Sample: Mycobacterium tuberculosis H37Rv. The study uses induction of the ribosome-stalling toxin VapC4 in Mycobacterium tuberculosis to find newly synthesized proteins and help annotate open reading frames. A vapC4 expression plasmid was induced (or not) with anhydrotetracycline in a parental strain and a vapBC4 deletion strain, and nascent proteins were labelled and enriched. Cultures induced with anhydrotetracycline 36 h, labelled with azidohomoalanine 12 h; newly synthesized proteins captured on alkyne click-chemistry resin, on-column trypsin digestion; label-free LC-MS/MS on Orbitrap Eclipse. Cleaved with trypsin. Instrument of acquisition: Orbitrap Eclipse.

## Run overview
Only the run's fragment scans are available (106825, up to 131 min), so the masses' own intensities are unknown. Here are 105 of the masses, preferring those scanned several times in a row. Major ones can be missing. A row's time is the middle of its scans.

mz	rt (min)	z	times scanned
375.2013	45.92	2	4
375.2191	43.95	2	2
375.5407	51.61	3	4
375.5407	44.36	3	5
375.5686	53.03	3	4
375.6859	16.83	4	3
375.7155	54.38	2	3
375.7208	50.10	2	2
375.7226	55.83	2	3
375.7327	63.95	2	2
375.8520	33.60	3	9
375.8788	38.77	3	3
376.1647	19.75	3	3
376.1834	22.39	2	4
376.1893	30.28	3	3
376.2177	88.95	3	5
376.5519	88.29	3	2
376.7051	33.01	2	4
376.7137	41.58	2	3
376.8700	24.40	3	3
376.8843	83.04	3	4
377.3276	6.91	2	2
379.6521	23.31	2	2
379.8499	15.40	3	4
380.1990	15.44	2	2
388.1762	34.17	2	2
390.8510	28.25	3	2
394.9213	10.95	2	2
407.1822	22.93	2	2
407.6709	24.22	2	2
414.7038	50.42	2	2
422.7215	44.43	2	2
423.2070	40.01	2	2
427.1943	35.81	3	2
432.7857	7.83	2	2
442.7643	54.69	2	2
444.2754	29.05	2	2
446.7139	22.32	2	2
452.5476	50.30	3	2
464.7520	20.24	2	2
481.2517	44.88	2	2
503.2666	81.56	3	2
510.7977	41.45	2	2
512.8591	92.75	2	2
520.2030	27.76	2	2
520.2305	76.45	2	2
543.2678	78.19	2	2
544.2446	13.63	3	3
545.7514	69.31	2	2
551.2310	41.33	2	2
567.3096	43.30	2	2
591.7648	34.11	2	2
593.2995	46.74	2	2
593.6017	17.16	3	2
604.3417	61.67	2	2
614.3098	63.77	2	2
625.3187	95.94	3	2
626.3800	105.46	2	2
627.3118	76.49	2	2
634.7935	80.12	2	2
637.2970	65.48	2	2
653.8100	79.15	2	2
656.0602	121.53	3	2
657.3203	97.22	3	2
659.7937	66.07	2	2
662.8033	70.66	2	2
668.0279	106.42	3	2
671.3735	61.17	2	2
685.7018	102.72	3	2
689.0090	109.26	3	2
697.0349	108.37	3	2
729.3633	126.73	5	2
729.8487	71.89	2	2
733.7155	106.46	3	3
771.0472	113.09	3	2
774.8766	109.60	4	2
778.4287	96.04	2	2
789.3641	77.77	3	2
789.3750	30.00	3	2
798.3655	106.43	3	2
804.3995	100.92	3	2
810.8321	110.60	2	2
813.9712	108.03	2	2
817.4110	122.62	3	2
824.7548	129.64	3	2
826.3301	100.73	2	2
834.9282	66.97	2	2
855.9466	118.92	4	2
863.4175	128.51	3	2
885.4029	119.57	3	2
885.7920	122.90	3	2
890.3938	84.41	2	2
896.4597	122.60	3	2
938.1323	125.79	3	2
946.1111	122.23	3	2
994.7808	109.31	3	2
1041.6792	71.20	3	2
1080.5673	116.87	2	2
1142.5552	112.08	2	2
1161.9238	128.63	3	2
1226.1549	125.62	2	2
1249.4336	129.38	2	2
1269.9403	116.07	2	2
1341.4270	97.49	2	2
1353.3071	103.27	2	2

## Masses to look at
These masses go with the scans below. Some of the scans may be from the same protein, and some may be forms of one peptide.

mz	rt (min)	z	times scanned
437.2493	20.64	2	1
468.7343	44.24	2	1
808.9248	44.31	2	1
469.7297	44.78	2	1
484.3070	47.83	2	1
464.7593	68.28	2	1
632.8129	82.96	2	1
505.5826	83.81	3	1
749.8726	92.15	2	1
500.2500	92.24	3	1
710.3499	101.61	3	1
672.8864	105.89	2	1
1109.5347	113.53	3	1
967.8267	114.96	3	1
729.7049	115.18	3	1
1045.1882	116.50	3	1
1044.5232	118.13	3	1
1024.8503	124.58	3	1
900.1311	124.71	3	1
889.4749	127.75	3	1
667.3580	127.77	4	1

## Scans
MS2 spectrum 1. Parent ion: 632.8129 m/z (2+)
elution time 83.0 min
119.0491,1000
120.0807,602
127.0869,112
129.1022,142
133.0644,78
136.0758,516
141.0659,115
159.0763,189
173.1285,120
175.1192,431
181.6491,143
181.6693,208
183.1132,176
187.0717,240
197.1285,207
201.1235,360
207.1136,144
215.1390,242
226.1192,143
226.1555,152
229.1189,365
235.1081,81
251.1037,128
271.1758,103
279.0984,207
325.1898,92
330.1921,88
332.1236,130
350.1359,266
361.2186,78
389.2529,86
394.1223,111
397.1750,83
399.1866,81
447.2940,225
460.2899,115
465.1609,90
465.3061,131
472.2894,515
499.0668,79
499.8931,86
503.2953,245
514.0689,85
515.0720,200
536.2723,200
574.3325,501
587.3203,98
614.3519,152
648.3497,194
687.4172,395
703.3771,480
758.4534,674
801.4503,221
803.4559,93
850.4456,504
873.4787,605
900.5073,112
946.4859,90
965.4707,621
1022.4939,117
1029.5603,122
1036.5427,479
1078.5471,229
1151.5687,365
Annotated peaks: 175.1192 -> y1 +R; 503.2953 -> y4 +SLQ; 703.3771 -> y6 +AE; 850.4456 -> y7 +F; 965.4707 -> y8 +D; 1078.5471 -> y9 +L; 187.0717 -> b2 +GE; 397.1750 -> b4-H2O; 159.0763 -> a2; 120.0807 -> F immonium
Peptide call: GELDFAESLQR
ID confidence: 0.98
From: Phosphoserine phosphatase SerB2 (serB2, O53289)
Probably mixed in: LDYDALNATLR, charge 2, m/z 632.83; its peaks: 229.1189 -> b2; 389.2529 -> y3; 460.2899 -> y4; 574.3325 -> y5; 687.4172 -> y6; 758.4534 -> y7; 873.4787 -> y8; 1036.5427 -> y9; 1151.5687 -> y10

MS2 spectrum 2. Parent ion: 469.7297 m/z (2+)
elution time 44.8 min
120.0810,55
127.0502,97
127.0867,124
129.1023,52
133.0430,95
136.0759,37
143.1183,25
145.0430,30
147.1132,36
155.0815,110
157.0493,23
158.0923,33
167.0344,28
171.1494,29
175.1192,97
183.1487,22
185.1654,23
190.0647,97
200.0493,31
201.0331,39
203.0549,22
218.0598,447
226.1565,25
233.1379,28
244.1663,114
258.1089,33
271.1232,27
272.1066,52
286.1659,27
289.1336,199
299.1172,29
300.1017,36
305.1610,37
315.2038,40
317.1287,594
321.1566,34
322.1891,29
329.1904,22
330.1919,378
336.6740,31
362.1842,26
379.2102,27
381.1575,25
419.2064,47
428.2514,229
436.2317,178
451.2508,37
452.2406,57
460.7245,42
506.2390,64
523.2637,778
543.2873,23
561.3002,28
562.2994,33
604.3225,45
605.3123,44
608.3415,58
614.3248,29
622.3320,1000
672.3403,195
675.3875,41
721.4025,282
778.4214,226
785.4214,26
Annotated peaks: 175.1192 -> y1 +R; 322.1891 -> y2 +F; 379.2102 -> y3 +G; 436.2317 -> y4 +G; 523.2637 -> y5 +S; 622.3320 -> y6 +V; 721.4025 -> y7 +V; 778.4214 -> y8 +G; 218.0598 -> b2 +C(+57.02)G; 317.1287 -> b3 +V; 158.0923 -> y1-NH3; 305.1610 -> y2-NH3; 362.1842 -> y3-NH3; 419.2064 -> y4-NH3; 506.2390 -> y5-NH3; 604.3225 -> y6-H2O; 200.0493 -> b2-H2O; 299.1172 -> b3-H2O; 133.0430 -> a1; 190.0647 -> a2; 289.1336 -> a3; 460.7245 -> precursor-H2O^2; 120.0810 -> F immonium
Peptide call: C(+57.02)GVVSGGFR
ID confidence: 0.99
From: Phosphoserine phosphatase SerB2 (serB2, O53289)

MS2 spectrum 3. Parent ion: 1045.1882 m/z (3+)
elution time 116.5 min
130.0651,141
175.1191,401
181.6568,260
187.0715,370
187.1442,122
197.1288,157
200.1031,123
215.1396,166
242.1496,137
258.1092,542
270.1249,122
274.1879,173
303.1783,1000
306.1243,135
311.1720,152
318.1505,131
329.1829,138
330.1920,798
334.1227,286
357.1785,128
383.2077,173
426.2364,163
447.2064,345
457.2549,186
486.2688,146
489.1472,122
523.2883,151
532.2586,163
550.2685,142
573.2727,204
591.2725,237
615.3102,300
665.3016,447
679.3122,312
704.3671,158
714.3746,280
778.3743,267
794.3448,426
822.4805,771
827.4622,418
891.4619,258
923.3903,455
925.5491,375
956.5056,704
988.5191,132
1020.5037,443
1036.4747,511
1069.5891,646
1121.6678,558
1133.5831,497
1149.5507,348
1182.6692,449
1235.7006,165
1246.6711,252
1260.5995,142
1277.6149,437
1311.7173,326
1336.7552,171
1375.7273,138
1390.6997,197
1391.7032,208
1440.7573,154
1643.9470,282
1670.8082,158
Annotated peaks: 175.1191 -> y1 +R; 303.1783 -> y2 +Q; 665.3016 -> y5 +GW(+3.99)D; 794.3448 -> y6 +E; 923.3903 -> y7 +E; 1036.4747 -> y8 +L; 1149.5507 -> y9 +L; 1277.6149 -> y10 +Q; 1390.6997 -> y11 +I; 215.1396 -> b2 +TL; 704.3671 -> b7; 988.5191 -> b11; 1260.5995 -> y10-NH3; 197.1288 -> b2-H2O; 573.2727 -> b6-H2O; 187.1442 -> a2; 200.1031 -> AGA internal; 242.1496 -> GAL internal; 258.1092 -> EAG internal; 1391.7032 -> y11+i
Peptide call: TLAM(+15.99)SAIVGGALGEEAGAQIQLLEEGW(+3.99)DQR
ID confidence: 0.40
From: Enoyl-[acyl-carrier-protein] reductase [NADH] (inhA, P9WGR1), if the peptide is right

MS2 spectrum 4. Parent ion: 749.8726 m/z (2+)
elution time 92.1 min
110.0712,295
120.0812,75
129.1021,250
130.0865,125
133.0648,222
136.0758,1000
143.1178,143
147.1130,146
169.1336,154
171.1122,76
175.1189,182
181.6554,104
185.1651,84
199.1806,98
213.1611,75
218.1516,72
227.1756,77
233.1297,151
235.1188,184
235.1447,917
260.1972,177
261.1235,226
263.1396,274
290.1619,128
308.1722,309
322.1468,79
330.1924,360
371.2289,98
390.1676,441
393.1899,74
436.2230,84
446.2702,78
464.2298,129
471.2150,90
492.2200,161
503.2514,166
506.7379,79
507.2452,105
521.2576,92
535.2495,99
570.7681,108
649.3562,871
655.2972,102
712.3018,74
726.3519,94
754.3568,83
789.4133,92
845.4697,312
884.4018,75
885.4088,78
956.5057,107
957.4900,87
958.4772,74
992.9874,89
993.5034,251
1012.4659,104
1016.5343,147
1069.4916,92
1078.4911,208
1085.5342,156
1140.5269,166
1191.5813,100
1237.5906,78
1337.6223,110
Annotated peaks: 147.1130 -> y1 +K; 218.1516 -> y2 +A; 436.2230 -> y4 +SM; 1078.4911 -> y10; 1191.5813 -> y11 +I; 171.1122 -> b2 +GI; 308.1722 -> b3 +H; 129.1021 -> y1-H2O; 130.0865 -> y1-NH3; 290.1619 -> b3-H2O; 143.1178 -> a2; 110.0712 -> H immonium; 136.0758 -> Y immonium
Peptide call: GIHISAYSYASMAK
ID confidence: 0.90
From: Enoyl-[acyl-carrier-protein] reductase [NADH] (inhA, P9WGR1)

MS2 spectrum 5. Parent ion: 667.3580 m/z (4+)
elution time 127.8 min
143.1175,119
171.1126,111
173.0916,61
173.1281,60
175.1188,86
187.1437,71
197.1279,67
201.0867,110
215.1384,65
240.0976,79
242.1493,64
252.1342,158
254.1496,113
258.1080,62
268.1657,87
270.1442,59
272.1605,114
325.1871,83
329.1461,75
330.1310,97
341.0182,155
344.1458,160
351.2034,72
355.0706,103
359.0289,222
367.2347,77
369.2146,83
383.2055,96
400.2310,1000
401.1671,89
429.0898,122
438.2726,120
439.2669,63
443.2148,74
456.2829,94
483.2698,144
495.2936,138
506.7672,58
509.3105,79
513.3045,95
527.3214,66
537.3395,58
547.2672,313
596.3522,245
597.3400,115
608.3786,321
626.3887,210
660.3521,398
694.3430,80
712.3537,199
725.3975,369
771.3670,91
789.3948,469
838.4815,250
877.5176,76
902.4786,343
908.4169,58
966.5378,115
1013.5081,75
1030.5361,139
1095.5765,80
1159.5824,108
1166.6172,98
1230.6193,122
Annotated peaks: 175.1188 -> y1 +R; 400.2310 -> y4 +PGA; 547.2672 -> y5 +M(+15.99); 660.3521 -> y6 +L; 789.3948 -> y7 +E; 902.4786 -> y8 +L; 1030.5361 -> y9 +Q; 1159.5824 -> y10 +E; 1230.6193 -> y11 +A; 171.1126 -> b2 +VA; 272.1605 -> b3 +T; 456.2829 -> b5 +LA; 513.3045 -> b6 +G; 626.3887 -> b7 +L; 383.2055 -> y4-NH3; 483.2698 -> y5-CH4SO; 596.3522 -> y6-CH4SO; 725.3975 -> y7-CH4SO; 838.4815 -> y8-CH4SO; 966.5378 -> y9-CH4SO; 1013.5081 -> y9-NH3; 506.7672 -> y9-H2O^2; 1095.5765 -> y10-CH4SO; 1166.6172 -> y11-CH4SO; 254.1496 -> b3-H2O; 367.2347 -> b4-H2O; 438.2726 -> b5-H2O; 495.2936 -> b6-H2O; 608.3786 -> b7-H2O; 877.5176 -> b10-H2O; 143.1175 -> a2; 173.0916 -> AT internal; 187.1437 -> TL-CO internal; 197.1279 -> TL-H2O internal; 201.0867 -> AE internal; 215.1384 -> TL internal; 240.0976 -> EQ-H2O internal; 242.1493 -> QL internal; 252.1342 -> PAT-H2O internal; 258.1080 -> EQ internal; 268.1657 -> GLP internal; 270.1442 -> PAT internal; 329.1461 -> AEQ internal; 330.1310 -> DDV internal; 344.1458 -> IDD internal; 369.2146 -> PATV internal; 401.1671 -> DDVA internal; 443.2148 -> VIDD internal
Peptide call: VATLAGLPATVIDDVAEQLELM(+15.99)PGAR
ID confidence: 0.99
From: Phosphoserine phosphatase SerB2 (serB2, O53289)

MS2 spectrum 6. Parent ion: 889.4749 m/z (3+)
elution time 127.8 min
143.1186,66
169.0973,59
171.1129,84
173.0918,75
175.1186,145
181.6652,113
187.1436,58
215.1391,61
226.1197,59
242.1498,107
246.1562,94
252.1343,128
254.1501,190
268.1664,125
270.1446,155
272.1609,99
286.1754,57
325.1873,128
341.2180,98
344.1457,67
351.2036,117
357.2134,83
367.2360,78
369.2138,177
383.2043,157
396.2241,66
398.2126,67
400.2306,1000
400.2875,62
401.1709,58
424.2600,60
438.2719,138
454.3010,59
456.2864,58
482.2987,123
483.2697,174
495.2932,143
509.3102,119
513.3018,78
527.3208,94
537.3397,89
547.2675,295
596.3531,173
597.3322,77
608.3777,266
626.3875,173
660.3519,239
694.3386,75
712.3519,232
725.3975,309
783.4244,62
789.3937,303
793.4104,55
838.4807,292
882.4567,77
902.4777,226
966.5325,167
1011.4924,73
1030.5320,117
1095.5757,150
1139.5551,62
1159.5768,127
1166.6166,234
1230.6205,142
The same neutral mass as scan 5, at another charge and at about the same time. Recurring here: that scan's y4, y5, y6, y7, y8, y9, y10 and y11.
Annotated peaks: 175.1186 -> y1 +R; 246.1562 -> y2 +A; 400.2306 -> y4 +PG; 547.2675 -> y5 +M(+15.99); 660.3519 -> y6 +L; 789.3937 -> y7 +E; 902.4777 -> y8 +L; 1030.5320 -> y9 +Q; 1159.5768 -> y10 +E; 1230.6205 -> y11 +A; 171.1129 -> b2 +VA; 272.1609 -> b3 +T; 456.2864 -> b5 +LA; 513.3018 -> b6 +G; 626.3875 -> b7 +L; 383.2043 -> y4-NH3; 483.2697 -> y5-CH4SO; 596.3531 -> y6-CH4SO; 725.3975 -> y7-CH4SO; 838.4807 -> y8-CH4SO; 966.5325 -> y9-CH4SO; 1095.5757 -> y10-CH4SO; 1166.6166 -> y11-CH4SO; 254.1501 -> b3-H2O; 367.2360 -> b4-H2O; 438.2719 -> b5-H2O; 495.2932 -> b6-H2O; 608.3777 -> b7-H2O; 143.1186 -> a2; 169.0973 -> PA internal; 173.0918 -> AT internal; 187.1436 -> TL-CO internal; 215.1391 -> TL internal; 226.1197 -> PGA internal; 242.1498 -> QL internal; 252.1343 -> PAT-H2O internal; 268.1664 -> GLP internal; 270.1446 -> PAT internal; 286.1754 -> ATL internal; 344.1457 -> IDD internal; 357.2134 -> ATLA internal; 369.2138 -> PATV internal; 482.2987 -> PATVI internal
Peptide call: VATLAGLPATVIDDVAEQLELM(+15.99)PGAR
ID confidence: 0.99
From: Phosphoserine phosphatase SerB2 (serB2, O53289)

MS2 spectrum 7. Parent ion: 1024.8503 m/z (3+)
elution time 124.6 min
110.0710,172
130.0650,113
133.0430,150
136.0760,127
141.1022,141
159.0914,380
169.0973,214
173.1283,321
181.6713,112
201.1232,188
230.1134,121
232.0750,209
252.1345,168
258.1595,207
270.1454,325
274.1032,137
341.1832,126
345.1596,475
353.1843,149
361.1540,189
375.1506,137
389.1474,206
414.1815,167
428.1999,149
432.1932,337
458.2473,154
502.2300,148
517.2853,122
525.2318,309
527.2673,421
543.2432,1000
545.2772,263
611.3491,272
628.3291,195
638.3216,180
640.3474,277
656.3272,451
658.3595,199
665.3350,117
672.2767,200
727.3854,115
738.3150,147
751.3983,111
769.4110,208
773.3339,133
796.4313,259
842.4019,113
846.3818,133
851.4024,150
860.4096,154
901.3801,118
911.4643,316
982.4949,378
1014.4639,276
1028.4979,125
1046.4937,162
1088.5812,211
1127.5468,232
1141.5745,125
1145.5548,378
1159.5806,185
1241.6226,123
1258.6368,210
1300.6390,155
Annotated peaks: 611.3491 -> y5; 796.4313 -> y8 +GGA; 911.4643 -> y9 +D; 982.4949 -> y10 +A; 1145.5548 -> y11 +Y; 1258.6368 -> y12 +I; 201.1232 -> b2 +TV; 361.1540 -> b3 +C(+57.02); 432.1932 -> b4 +A; 545.2772 -> b5 +L; 658.3595 -> b6 +L; 860.4096 -> b8 +SD; 1046.4937 -> b9 +W; 1159.5806 -> b10 +L; 1127.5468 -> y11-H2O; 1241.6226 -> y12-NH3; 414.1815 -> b4-H2O; 527.2673 -> b5-H2O; 640.3474 -> b6-H2O; 727.3854 -> b7-H2O; 842.4019 -> b8-H2O; 1028.4979 -> b9-H2O; 1141.5745 -> b10-H2O; 173.1283 -> a2; 141.1022 -> PA-CO internal; 169.0973 -> PA internal; 230.1134 -> TQ internal; 232.0750 -> C(+57.02)A internal; 252.1345 -> PAT-H2O internal; 270.1454 -> PAT internal; 274.1032 -> TGD internal; 345.1596 -> C(+57.02)AL internal; 375.1506 -> TTGD internal; 389.1474 -> SDW internal; 502.2300 -> LSDW internal; 543.2432 -> PATTGD internal; 110.0710 -> H immonium; 133.0430 -> C(cam) immonium; 136.0760 -> Y immonium; 159.0914 -> W immonium
Peptide call: TVC(+57.02)ALLSDWLPATTGDIIYADGGAHTQLL
ID confidence: 0.99
From: Enoyl-[acyl-carrier-protein] reductase [NADH] (inhA, P9WGR1)

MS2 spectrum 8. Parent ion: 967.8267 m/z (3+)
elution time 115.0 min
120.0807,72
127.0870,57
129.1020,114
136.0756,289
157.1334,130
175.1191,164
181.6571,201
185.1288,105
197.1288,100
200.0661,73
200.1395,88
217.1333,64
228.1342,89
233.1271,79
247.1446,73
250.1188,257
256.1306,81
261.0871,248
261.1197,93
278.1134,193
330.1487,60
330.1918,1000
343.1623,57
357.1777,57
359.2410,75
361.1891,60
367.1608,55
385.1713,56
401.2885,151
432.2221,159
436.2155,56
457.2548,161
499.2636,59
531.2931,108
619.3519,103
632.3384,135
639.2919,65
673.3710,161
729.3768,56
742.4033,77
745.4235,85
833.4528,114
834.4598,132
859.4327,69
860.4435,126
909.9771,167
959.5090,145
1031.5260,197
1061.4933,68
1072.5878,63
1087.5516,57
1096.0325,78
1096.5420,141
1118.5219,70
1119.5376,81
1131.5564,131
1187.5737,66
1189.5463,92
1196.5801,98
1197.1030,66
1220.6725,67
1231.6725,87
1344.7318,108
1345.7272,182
Annotated peaks: 175.1191 -> y1 +R; 401.2885 -> y3 +LL; 742.4033 -> y6 +PED; 619.3519 -> y10^2; 859.4327 -> y14^2; 909.9771 -> y15^2 +T; 1031.5260 -> y18^2 +GAD; 1096.0325 -> y19^2 +E; 1131.5564 -> y20^2 +A; 185.1288 -> b2 +AL; 1220.6725 -> y10-NH3; 1187.5737 -> y21-NH3^2; 157.1334 -> a2; 357.1777 -> NLE internal; 120.0807 -> F immonium; 1096.5420 -> y19^2+i
Peptide call: ALVNLEAEGADTFFGEPELRPEDLLR
ID confidence: 0.90
From: Conserved protein (Rv2510c, I6Y0X6)

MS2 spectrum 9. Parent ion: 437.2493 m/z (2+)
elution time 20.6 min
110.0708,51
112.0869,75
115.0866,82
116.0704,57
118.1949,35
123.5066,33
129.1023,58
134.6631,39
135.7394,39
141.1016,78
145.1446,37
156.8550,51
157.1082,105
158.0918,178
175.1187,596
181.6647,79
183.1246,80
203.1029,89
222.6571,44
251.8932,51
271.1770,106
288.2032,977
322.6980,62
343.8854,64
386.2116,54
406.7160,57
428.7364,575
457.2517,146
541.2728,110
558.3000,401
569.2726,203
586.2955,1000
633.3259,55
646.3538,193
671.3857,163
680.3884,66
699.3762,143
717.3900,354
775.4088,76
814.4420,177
Annotated peaks: 175.1187 -> y1 +R; 288.2032 -> y2 +L; 646.3538 -> y6; 717.3900 -> y7 +A; 386.2116 -> b4; 457.2517 -> b5 +A; 586.2955 -> b6 +E; 699.3762 -> b7 +L; 157.1082 -> y1-H2O; 158.0918 -> y1-NH3; 271.1770 -> y2-NH3; 569.2726 -> b6-NH3; 558.3000 -> a6; 671.3857 -> a7; 428.7364 -> precursor-NH3^2; 112.0869 -> R-NH3 immonium
Peptide call: RAGTAELR
ID confidence: 0.99
From: Possible transmembrane protein (Rv0426c, P96272)

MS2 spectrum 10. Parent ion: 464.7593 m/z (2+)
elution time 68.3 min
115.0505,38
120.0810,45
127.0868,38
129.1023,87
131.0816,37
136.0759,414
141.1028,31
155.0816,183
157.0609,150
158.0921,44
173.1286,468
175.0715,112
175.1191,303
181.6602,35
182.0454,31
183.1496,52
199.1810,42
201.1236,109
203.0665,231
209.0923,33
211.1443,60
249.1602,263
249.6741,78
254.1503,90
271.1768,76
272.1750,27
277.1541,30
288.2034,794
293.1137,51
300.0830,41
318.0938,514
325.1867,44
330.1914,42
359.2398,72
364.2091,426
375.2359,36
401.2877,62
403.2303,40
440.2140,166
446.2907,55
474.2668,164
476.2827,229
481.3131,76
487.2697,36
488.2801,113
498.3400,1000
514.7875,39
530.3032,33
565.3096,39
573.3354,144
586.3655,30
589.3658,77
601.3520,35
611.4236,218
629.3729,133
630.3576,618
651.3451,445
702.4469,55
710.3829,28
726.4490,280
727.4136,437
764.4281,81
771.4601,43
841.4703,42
Annotated peaks: 175.1191 -> y1 +R; 288.2034 -> y2 +I; 401.2877 -> y3 +I; 498.3400 -> y4 +P; 249.6741 -> y4^2; 611.4236 -> y5 +L; 726.4490 -> y6 +D; 203.0665 -> b2 +SD; 318.0938 -> b3 +D; 158.0921 -> y1-NH3; 271.1768 -> y2-NH3; 481.3131 -> y4-NH3; 300.0830 -> b3-H2O; 175.0715 -> a2
Peptide call: SDDLPIIR
ID confidence: 0.99
From: Phosphoserine phosphatase SerB2 (serB2, O53289)
Probably mixed in: SLPGVADLR, charge 2, m/z 464.27; its peaks: 201.1236 -> b2; 403.2303 -> y3; 474.2668 -> y4; 573.3354 -> y5; 630.3576 -> y6; 727.4136 -> y7

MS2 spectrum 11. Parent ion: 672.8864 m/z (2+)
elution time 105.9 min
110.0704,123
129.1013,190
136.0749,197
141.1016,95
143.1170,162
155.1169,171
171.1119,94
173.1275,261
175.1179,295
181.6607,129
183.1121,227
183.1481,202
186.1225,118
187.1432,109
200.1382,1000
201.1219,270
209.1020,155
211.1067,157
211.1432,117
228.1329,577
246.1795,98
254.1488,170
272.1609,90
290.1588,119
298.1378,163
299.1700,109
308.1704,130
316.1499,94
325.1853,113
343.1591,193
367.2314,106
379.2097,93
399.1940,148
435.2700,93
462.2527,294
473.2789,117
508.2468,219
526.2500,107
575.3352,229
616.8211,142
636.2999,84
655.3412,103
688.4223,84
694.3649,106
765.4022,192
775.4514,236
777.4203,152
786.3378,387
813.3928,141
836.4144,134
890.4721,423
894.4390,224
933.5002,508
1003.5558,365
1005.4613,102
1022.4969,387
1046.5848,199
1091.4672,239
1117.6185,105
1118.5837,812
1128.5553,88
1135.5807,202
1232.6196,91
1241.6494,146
Annotated peaks: 175.1179 -> y1 +R; 435.2700 -> y3 +FI; 777.4203 -> y6 +NID; 933.5002 -> y8 +GV; 1046.5848 -> y9 +L; 1117.6185 -> y10 +A; 228.1329 -> b3 +GVA; 299.1700 -> b4 +A; 129.1013 -> a2; 200.1382 -> a3; 343.1591 -> NID internal
Peptide call: GVAALGVNIDFIR
ID confidence: 0.99
From: Phosphoserine phosphatase SerB2 (serB2, O53289)
Probably mixed in: HAVAEYDVNVIGLTLSENQYAHDK, charge 4, m/z 672.33; its peaks: 209.1020 -> b2; 308.1704 -> b3; 399.1940 -> y3; 508.2468 -> b5; 786.3378 -> b7; 1091.4672 -> y9

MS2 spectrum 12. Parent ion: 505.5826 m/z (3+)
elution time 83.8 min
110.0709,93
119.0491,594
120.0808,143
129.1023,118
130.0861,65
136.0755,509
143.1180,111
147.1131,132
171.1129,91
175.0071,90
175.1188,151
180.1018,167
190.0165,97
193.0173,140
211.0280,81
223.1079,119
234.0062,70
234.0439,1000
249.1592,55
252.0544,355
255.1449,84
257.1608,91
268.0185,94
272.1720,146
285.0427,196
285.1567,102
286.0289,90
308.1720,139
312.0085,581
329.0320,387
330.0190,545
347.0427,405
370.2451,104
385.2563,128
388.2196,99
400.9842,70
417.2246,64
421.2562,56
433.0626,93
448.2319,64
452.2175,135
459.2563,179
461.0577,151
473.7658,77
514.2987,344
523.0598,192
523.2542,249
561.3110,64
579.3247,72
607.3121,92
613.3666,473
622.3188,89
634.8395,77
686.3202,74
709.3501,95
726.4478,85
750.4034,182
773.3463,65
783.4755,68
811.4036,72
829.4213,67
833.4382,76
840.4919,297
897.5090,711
Relative to scan 4, this peptide measures about 16.00 Da heavier. The peaks in common include that scan's b2, b3 and y1. Shifted by that mass: that scan's y4 to 452.2175.
Annotated peaks: 147.1131 -> y1 +K; 452.2175 -> y4 +SM(+15.99)A; 523.2542 -> y5 +A; 686.3202 -> y6 +Y; 773.3463 -> y7 +S; 171.1129 -> b2 +GI; 308.1720 -> b3 +H; 421.2562 -> b4 +I; 579.3247 -> b6 +SA; 829.4213 -> b8 +YS; 129.1023 -> y1-H2O; 130.0861 -> y1-NH3; 388.2196 -> y4-CH4SO; 459.2563 -> y5-CH4SO; 622.3188 -> y6-CH4SO; 709.3501 -> y7-CH4SO; 561.3110 -> b6-H2O; 811.4036 -> b8-H2O; 143.1180 -> a2; 110.0709 -> H immonium; 136.0755 -> Y immonium
Peptide call: GIHISAYSYASM(+15.99)AK
ID confidence: 0.99
From: Enoyl-[acyl-carrier-protein] reductase [NADH] (inhA, P9WGR1)
Probably mixed in: LGGGLVEIPR, charge 2, m/z 505.80; its peaks: 175.1188 -> y1; 272.1720 -> y2; 285.1567 -> b4; 385.2563 -> y3; 514.2987 -> y4; 613.3666 -> y5; 726.4478 -> y6; 783.4755 -> y7; 840.4919 -> y8

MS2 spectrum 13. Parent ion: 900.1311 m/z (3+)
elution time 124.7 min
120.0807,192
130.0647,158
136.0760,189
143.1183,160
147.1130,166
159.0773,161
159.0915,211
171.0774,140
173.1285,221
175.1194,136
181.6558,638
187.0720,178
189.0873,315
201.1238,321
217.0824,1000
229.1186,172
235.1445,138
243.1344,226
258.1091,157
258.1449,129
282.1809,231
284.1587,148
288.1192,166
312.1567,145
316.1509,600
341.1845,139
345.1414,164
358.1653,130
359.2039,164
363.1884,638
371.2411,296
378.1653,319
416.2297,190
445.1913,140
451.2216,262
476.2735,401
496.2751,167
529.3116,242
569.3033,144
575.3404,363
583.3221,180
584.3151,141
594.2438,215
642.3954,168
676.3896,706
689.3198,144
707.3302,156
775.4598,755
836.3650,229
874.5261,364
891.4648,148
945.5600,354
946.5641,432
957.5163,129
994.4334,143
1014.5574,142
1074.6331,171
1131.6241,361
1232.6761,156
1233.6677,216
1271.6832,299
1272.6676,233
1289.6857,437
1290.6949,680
Annotated peaks: 147.1130 -> y1 +K; 363.1884 -> y3 +SE; 476.2735 -> y4 +L; 575.3404 -> y5 +V; 676.3896 -> y6 +T; 775.4598 -> y7 +V; 874.5261 -> y8 +V; 945.5600 -> y9 +A; 1131.6241 -> y11 +GE; 1232.6761 -> y12 +T; 1289.6857 -> y13 +G; 217.0824 -> b2 +TD; 316.1509 -> b3 +V; 594.2438 -> b5 +YD; 707.3302 -> b6 +L; 836.3650 -> b7 +E; 994.4334 -> b9 +SA; 258.1449 -> y2-H2O; 1271.6832 -> y13-H2O; 1272.6676 -> y13-NH3; 689.3198 -> b6-H2O; 189.0873 -> a2; 159.0773 -> SA internal; 173.1285 -> SL-CO internal; 187.0720 -> GE internal; 201.1238 -> SL internal; 229.1186 -> DL internal; 243.1344 -> LE internal; 258.1091 -> GEA internal; 288.1192 -> ESA internal; 345.1414 -> GTGE internal; 378.1653 -> DVY internal; 445.1913 -> DLES internal; 136.0760 -> Y immonium; 946.5641 -> y9+i; 1290.6949 -> y13+i
Peptide call: TDVYDLESALTSLGTGEAVVTVLSEK as its M+1 isotope
ID confidence: 0.99
From: Conserved protein (Rv2510c, I6Y0X6)

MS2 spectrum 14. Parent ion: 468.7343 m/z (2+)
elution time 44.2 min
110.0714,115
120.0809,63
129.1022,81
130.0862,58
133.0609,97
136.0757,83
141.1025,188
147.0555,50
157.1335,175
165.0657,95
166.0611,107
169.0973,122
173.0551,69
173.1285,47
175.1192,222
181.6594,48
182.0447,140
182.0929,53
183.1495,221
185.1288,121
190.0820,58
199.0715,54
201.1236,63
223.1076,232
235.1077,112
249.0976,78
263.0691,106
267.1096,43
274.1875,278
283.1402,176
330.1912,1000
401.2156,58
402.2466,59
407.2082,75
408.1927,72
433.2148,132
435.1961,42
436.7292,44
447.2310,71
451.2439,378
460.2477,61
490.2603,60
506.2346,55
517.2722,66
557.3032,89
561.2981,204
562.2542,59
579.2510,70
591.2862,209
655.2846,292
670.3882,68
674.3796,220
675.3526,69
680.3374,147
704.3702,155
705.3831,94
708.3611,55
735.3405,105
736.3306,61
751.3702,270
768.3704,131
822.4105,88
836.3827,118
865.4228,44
Annotated peaks: 408.1927 -> y3 +NM(+15.99)K; 655.2846 -> y5 +GW(+3.99); 768.3704 -> y6 +I; 865.4228 -> y7 +P; 433.2148 -> y7^2; 169.0973 -> b2 +AP; 129.1022 -> y1-H2O; 130.0862 -> y1-NH3; 591.2862 -> y5-CH4SO; 704.3702 -> y6-CH4SO; 401.2156 -> y7-CH4SO^2; 141.1025 -> a2
Peptide call: APIGW(+3.99)NM(+15.99)K
ID confidence: 0.40
From: Enoyl-[acyl-carrier-protein] reductase [NADH] (inhA, P9WGR1), if the peptide is right

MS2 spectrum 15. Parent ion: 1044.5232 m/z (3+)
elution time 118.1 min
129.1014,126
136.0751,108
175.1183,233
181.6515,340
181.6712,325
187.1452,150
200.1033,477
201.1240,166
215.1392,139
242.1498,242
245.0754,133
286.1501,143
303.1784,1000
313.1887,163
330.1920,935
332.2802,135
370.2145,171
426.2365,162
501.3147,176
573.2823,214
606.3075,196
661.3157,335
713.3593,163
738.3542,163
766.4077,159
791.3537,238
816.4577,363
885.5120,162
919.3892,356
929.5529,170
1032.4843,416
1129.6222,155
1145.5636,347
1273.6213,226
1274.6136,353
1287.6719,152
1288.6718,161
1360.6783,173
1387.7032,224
Annotated peaks: 175.1183 -> y1 +R; 303.1784 -> y2 +Q; 661.3157 -> y5 +GWD; 919.3892 -> y7 +EE; 1032.4843 -> y8 +L; 1145.5636 -> y9 +L; 573.2823 -> y9^2; 1273.6213 -> y10 +Q; 215.1392 -> b2 +TL; 1287.6719 -> b14; 286.1501 -> y2-NH3; 187.1452 -> a2; 200.1033 -> AGA internal; 242.1498 -> GAL internal; 313.1887 -> AQI internal; 1274.6136 -> y10+i; 1288.6718 -> b14+i
Peptide call: TLAM(+15.99)SAIVGGALGEEAGAQIQLLEEGWDQR as its M+2 isotope
ID confidence: 0.70
Other contenders: TLAM(+15.99)SAIVGGALGEEAGAQIQ(+0.98)LLEEGWDQR as its M+1 isotope (0.15)
From: Enoyl-[acyl-carrier-protein] reductase [NADH] (inhA, P9WGR1)

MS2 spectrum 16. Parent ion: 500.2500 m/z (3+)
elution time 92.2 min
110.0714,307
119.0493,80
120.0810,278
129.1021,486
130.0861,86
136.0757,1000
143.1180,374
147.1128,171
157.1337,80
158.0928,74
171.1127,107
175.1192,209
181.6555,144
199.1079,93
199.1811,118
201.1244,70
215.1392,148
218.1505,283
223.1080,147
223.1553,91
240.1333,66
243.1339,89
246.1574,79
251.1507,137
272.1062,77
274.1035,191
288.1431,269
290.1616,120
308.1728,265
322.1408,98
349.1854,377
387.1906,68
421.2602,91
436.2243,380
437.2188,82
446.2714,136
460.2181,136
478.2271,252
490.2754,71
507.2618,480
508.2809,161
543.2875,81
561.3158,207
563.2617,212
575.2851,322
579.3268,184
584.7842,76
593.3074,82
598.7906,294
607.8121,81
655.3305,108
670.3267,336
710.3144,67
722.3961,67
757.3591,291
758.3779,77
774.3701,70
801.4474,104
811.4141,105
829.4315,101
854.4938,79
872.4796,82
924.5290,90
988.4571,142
Same neutral mass as scan 4, in a different charge state and at about the same time. Shared peaks include scan 4's b2, b3, y1, y2 and y4.
Annotated peaks: 147.1128 -> y1 +K; 218.1505 -> y2 +A; 349.1854 -> y3 +M; 436.2243 -> y4 +S; 507.2618 -> y5 +A; 670.3267 -> y6 +Y; 757.3591 -> y7 +S; 171.1127 -> b2 +GI; 308.1728 -> b3 +H; 421.2602 -> b4 +I; 508.2809 -> b5 +S; 579.3268 -> b6 +A; 290.1616 -> b6^2; 829.4315 -> b8 +YS; 129.1021 -> y1-H2O; 130.0861 -> y1-NH3; 201.1244 -> y2-NH3; 490.2754 -> b5-H2O; 561.3158 -> b6-H2O; 811.4141 -> b8-H2O; 143.1180 -> a2; 223.1553 -> IH-CO internal; 251.1507 -> IH internal; 322.1408 -> SAY internal; 110.0714 -> H immonium; 136.0757 -> Y immonium
Peptide call: GIHISAYSYASMAK
ID confidence: 0.99
From: Enoyl-[acyl-carrier-protein] reductase [NADH] (inhA, P9WGR1)

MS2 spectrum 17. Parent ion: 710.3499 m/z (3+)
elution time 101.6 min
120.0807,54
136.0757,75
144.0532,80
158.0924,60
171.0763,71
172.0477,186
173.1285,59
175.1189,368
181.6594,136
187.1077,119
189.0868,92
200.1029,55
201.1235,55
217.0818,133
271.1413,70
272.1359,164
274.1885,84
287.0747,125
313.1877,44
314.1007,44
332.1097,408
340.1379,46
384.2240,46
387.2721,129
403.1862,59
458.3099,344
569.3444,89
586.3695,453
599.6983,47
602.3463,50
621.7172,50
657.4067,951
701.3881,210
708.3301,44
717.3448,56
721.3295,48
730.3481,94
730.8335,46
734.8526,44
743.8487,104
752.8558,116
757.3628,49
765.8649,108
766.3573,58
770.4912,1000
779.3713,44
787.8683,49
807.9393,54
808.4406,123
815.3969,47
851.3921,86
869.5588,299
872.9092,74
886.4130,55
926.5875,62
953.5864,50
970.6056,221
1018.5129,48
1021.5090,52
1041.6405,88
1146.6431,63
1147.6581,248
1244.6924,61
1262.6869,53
Annotated peaks: 175.1189 -> y1 +R; 602.3463 -> y5; 815.3969 -> y14^2; 851.3921 -> b8; 1021.5090 -> b10 +VA; 158.0924 -> y1-NH3; 136.0757 -> Y immonium
Peptide call: VAAEEHVDVAVEDYGLAWR
ID confidence: 0.90
From: Phosphoserine phosphatase SerB2 (serB2, O53289)

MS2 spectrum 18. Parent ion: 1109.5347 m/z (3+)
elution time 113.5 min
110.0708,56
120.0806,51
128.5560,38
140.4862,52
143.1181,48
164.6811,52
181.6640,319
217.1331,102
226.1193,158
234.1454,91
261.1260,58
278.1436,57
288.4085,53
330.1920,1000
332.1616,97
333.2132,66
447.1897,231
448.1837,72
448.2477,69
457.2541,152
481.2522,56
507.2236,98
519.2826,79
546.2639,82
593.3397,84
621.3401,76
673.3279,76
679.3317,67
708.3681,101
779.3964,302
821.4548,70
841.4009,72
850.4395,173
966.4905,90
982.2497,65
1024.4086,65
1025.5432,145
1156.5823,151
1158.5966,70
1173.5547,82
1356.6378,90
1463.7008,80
Annotated peaks: 234.1454 -> y2 +SK; 333.2132 -> y3 +V; 448.2477 -> y4 +D; 519.2826 -> y5 +A; 779.3964 -> y7 +PY; 850.4395 -> y8 +A; 1356.6378 -> y12; 621.3401 -> b6; 708.3681 -> b7 +S; 821.4548 -> b8 +I; 1025.5432 -> b10 +GF; 1156.5823 -> b11 +M; 593.3397 -> a6; 332.1616 -> APY internal; 447.1897 -> DAPY internal; 507.2236 -> PFFD internal; 110.0708 -> H immonium; 120.0806 -> F immonium
Peptide call: LDGVVHSIGFMPQTGM(+15.99)GINPFFDAPYADVSK
ID confidence: 0.90
From: Enoyl-[acyl-carrier-protein] reductase [NADH] (inhA, P9WGR1)

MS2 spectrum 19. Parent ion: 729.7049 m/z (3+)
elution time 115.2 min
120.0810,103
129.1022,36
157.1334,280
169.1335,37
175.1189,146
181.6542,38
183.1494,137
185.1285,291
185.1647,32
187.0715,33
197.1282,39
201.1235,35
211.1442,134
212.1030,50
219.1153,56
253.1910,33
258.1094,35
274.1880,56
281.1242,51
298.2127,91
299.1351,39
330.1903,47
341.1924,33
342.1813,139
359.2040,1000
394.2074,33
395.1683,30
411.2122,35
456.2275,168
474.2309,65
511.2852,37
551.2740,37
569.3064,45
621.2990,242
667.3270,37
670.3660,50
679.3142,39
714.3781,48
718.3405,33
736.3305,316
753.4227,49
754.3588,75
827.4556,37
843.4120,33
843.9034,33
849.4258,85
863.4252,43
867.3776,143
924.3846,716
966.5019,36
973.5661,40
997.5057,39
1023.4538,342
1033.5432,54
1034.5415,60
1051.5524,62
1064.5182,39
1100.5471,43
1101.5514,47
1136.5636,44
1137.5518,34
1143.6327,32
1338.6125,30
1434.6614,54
Annotated peaks: 175.1189 -> y1 +R; 359.2040 -> y3 +PS; 474.2309 -> y4 +D; 621.2990 -> y5 +F; 736.3305 -> y6 +D; 867.3776 -> y7 +M; 924.3846 -> y8 +G; 1023.4538 -> y9 +V; 1434.6614 -> y14; 185.1285 -> b2 +AL; 298.2127 -> b3 +L; 753.4227 -> b7; 1051.5524 -> b11; 341.1924 -> y3-H2O; 342.1813 -> y3-NH3; 456.2275 -> y4-H2O; 1033.5432 -> b11-H2O; 1034.5415 -> b11-NH3; 157.1334 -> a2; 183.1494 -> LP-CO internal; 201.1235 -> SI internal; 211.1442 -> LP internal; 212.1030 -> NP internal; 299.1351 -> PGGS internal; 511.2852 -> PGGSIV internal; 120.0810 -> F immonium
Peptide call: ALLPIMNPGGSIVGMDFDPSR
ID confidence: 0.99
From: Enoyl-[acyl-carrier-protein] reductase [NADH] (inhA, P9WGR1)

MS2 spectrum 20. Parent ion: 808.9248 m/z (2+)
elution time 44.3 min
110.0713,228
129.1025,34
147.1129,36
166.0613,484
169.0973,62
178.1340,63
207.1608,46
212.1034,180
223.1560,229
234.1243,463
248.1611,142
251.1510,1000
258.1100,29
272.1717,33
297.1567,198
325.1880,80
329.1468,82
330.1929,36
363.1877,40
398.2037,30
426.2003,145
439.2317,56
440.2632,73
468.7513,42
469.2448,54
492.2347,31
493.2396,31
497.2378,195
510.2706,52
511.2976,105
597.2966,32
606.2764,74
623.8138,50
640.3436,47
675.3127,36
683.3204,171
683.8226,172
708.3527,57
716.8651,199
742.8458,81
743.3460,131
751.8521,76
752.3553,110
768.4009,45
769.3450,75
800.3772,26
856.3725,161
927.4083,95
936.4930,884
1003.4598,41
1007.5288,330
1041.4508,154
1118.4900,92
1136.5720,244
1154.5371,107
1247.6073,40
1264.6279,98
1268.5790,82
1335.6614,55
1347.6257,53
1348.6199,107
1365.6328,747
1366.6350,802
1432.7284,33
Annotated peaks: 272.1717 -> y2 +PR; 440.2632 -> y4 +PA; 511.2976 -> y5 +A; 640.3436 -> y6 +E; 768.4009 -> y7 +Q; 936.4930 -> y9 +PA; 468.7513 -> y9^2; 1007.5288 -> y10 +A; 1136.5720 -> y11 +E; 1264.6279 -> y12 +Q; 1335.6614 -> y13 +A; 1432.7284 -> y14 +P; 716.8651 -> y14^2; 1247.6073 -> y12-NH3; 623.8138 -> y12-H2O^2; 708.3527 -> y14-NH3^2; 297.1567 -> PAQ internal; 329.1468 -> AQE internal; 426.2003 -> PAQE internal; 497.2378 -> PAQEA internal
Peptide call: LAPAQEAPAQEAPAPR
ID confidence: 0.99
From: Conserved protein (Rv2510c, I6Y0X6)
Probably mixed in: IHPNINASYNEDTK, charge 2, m/z 808.39; its peaks: 147.1129 -> y1; 248.1611 -> y2; 251.1510 -> b2; 363.1877 -> y3; 492.2347 -> y4; 606.2764 -> y5; 856.3725 -> y7; 927.4083 -> y8; 1041.4508 -> y9; 1154.5371 -> y10; 1268.5790 -> y11; 1365.6328 -> y12

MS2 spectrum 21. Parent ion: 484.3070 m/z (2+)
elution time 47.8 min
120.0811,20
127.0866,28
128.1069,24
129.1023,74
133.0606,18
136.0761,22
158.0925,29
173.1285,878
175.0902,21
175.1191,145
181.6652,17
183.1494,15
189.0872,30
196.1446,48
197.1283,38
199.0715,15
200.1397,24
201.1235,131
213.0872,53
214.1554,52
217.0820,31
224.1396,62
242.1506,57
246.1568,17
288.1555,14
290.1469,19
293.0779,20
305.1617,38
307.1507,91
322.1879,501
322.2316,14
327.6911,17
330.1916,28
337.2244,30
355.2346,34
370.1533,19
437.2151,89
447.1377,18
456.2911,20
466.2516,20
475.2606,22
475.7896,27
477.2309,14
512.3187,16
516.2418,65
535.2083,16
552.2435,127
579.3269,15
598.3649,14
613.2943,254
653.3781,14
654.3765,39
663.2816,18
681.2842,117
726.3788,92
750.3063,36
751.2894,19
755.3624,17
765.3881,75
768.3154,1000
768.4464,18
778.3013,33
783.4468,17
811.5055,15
Annotated peaks: 175.1191 -> y1 +R; 246.1568 -> y2 +A; 456.2911 -> y4 +PL; 811.5055 -> y7 +IIE; 512.3187 -> b4; 158.0925 -> y1-NH3; 475.7896 -> precursor-NH3^2
Peptide call: RIIEPLAR
ID confidence: 0.90
From: Phosphoserine phosphatase SerB2 (serB2, O53289)
Probably mixed in: SLSEDDFR, charge 2, m/z 484.72; its peaks: 201.1235 -> b2; 288.1555 -> b3; 322.1879 -> y2; 437.2151 -> y3; 552.2435 -> y4; 681.2842 -> y5; 768.3154 -> y6

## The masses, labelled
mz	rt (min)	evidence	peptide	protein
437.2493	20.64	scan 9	RAGTAELR	Possible transmembrane protein (P96272)
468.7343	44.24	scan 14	APIGW(+3.99)NM(+15.99)K (only a guess)	inhA, if the peptide is right
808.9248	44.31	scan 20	LAPAQEAPAQEAPAPR	Conserved protein (I6Y0X6)
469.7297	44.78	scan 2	C(+57.02)GVVSGGFR	serB2
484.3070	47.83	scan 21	RIIEPLAR	serB2
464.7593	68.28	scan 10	SDDLPIIR	serB2
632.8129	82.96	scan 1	GELDFAESLQR	serB2
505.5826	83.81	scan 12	GIHISAYSYASM(+15.99)AK	inhA
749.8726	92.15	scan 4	GIHISAYSYASMAK	inhA
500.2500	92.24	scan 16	GIHISAYSYASMAK	inhA
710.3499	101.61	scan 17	VAAEEHVDVAVEDYGLAWR	serB2
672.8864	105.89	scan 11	GVAALGVNIDFIR	serB2
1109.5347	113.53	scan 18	LDGVVHSIGFMPQTGM(+15.99)GINPFFDAPYADVSK	inhA
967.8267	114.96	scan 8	ALVNLEAEGADTFFGEPELRPEDLLR	Conserved protein (I6Y0X6)
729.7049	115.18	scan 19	ALLPIMNPGGSIVGMDFDPSR	inhA
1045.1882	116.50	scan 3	TLAM(+15.99)SAIVGGALGEEAGAQIQLLEEGW(+3.99)DQR (only a guess)	inhA, if the peptide is right
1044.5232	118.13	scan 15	TLAM(+15.99)SAIVGGALGEEAGAQIQLLEEGWDQR as its M+2 isotope (uncertain)	inhA
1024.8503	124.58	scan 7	TVC(+57.02)ALLSDWLPATTGDIIYADGGAHTQLL	inhA
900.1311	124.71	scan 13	TDVYDLESALTSLGTGEAVVTVLSEK as its M+1 isotope	Conserved protein (I6Y0X6)
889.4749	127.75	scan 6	VATLAGLPATVIDDVAEQLELM(+15.99)PGAR	serB2
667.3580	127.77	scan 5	VATLAGLPATVIDDVAEQLELM(+15.99)PGAR	serB2

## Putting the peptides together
- Scans 1, 2, 5, 6, 10, 11, 17 and 21: 7 peptides of Phosphoserine phosphatase SerB2 (serB2, O53289). These scans cover residues 84-91, 116-128, 159-177, 219-229, 231-256 and 269-285 of its 409 residues.
- Scans 4, 7, 12, 15, 16, 18 and 19: 5 peptides of Enoyl-[acyl-carrier-protein] reductase [NADH] (inhA, P9WGR1). These scans cover residues 88-153, 196-225 and 241-269 of its 269 residues. Scans 3 and 14 may belong here too.
- Scans 8, 13 and 20: 3 peptides of Conserved protein (Rv2510c, I6Y0X6). These scans cover residues 217-242, 375-400 and 456-471 of its 533 residues.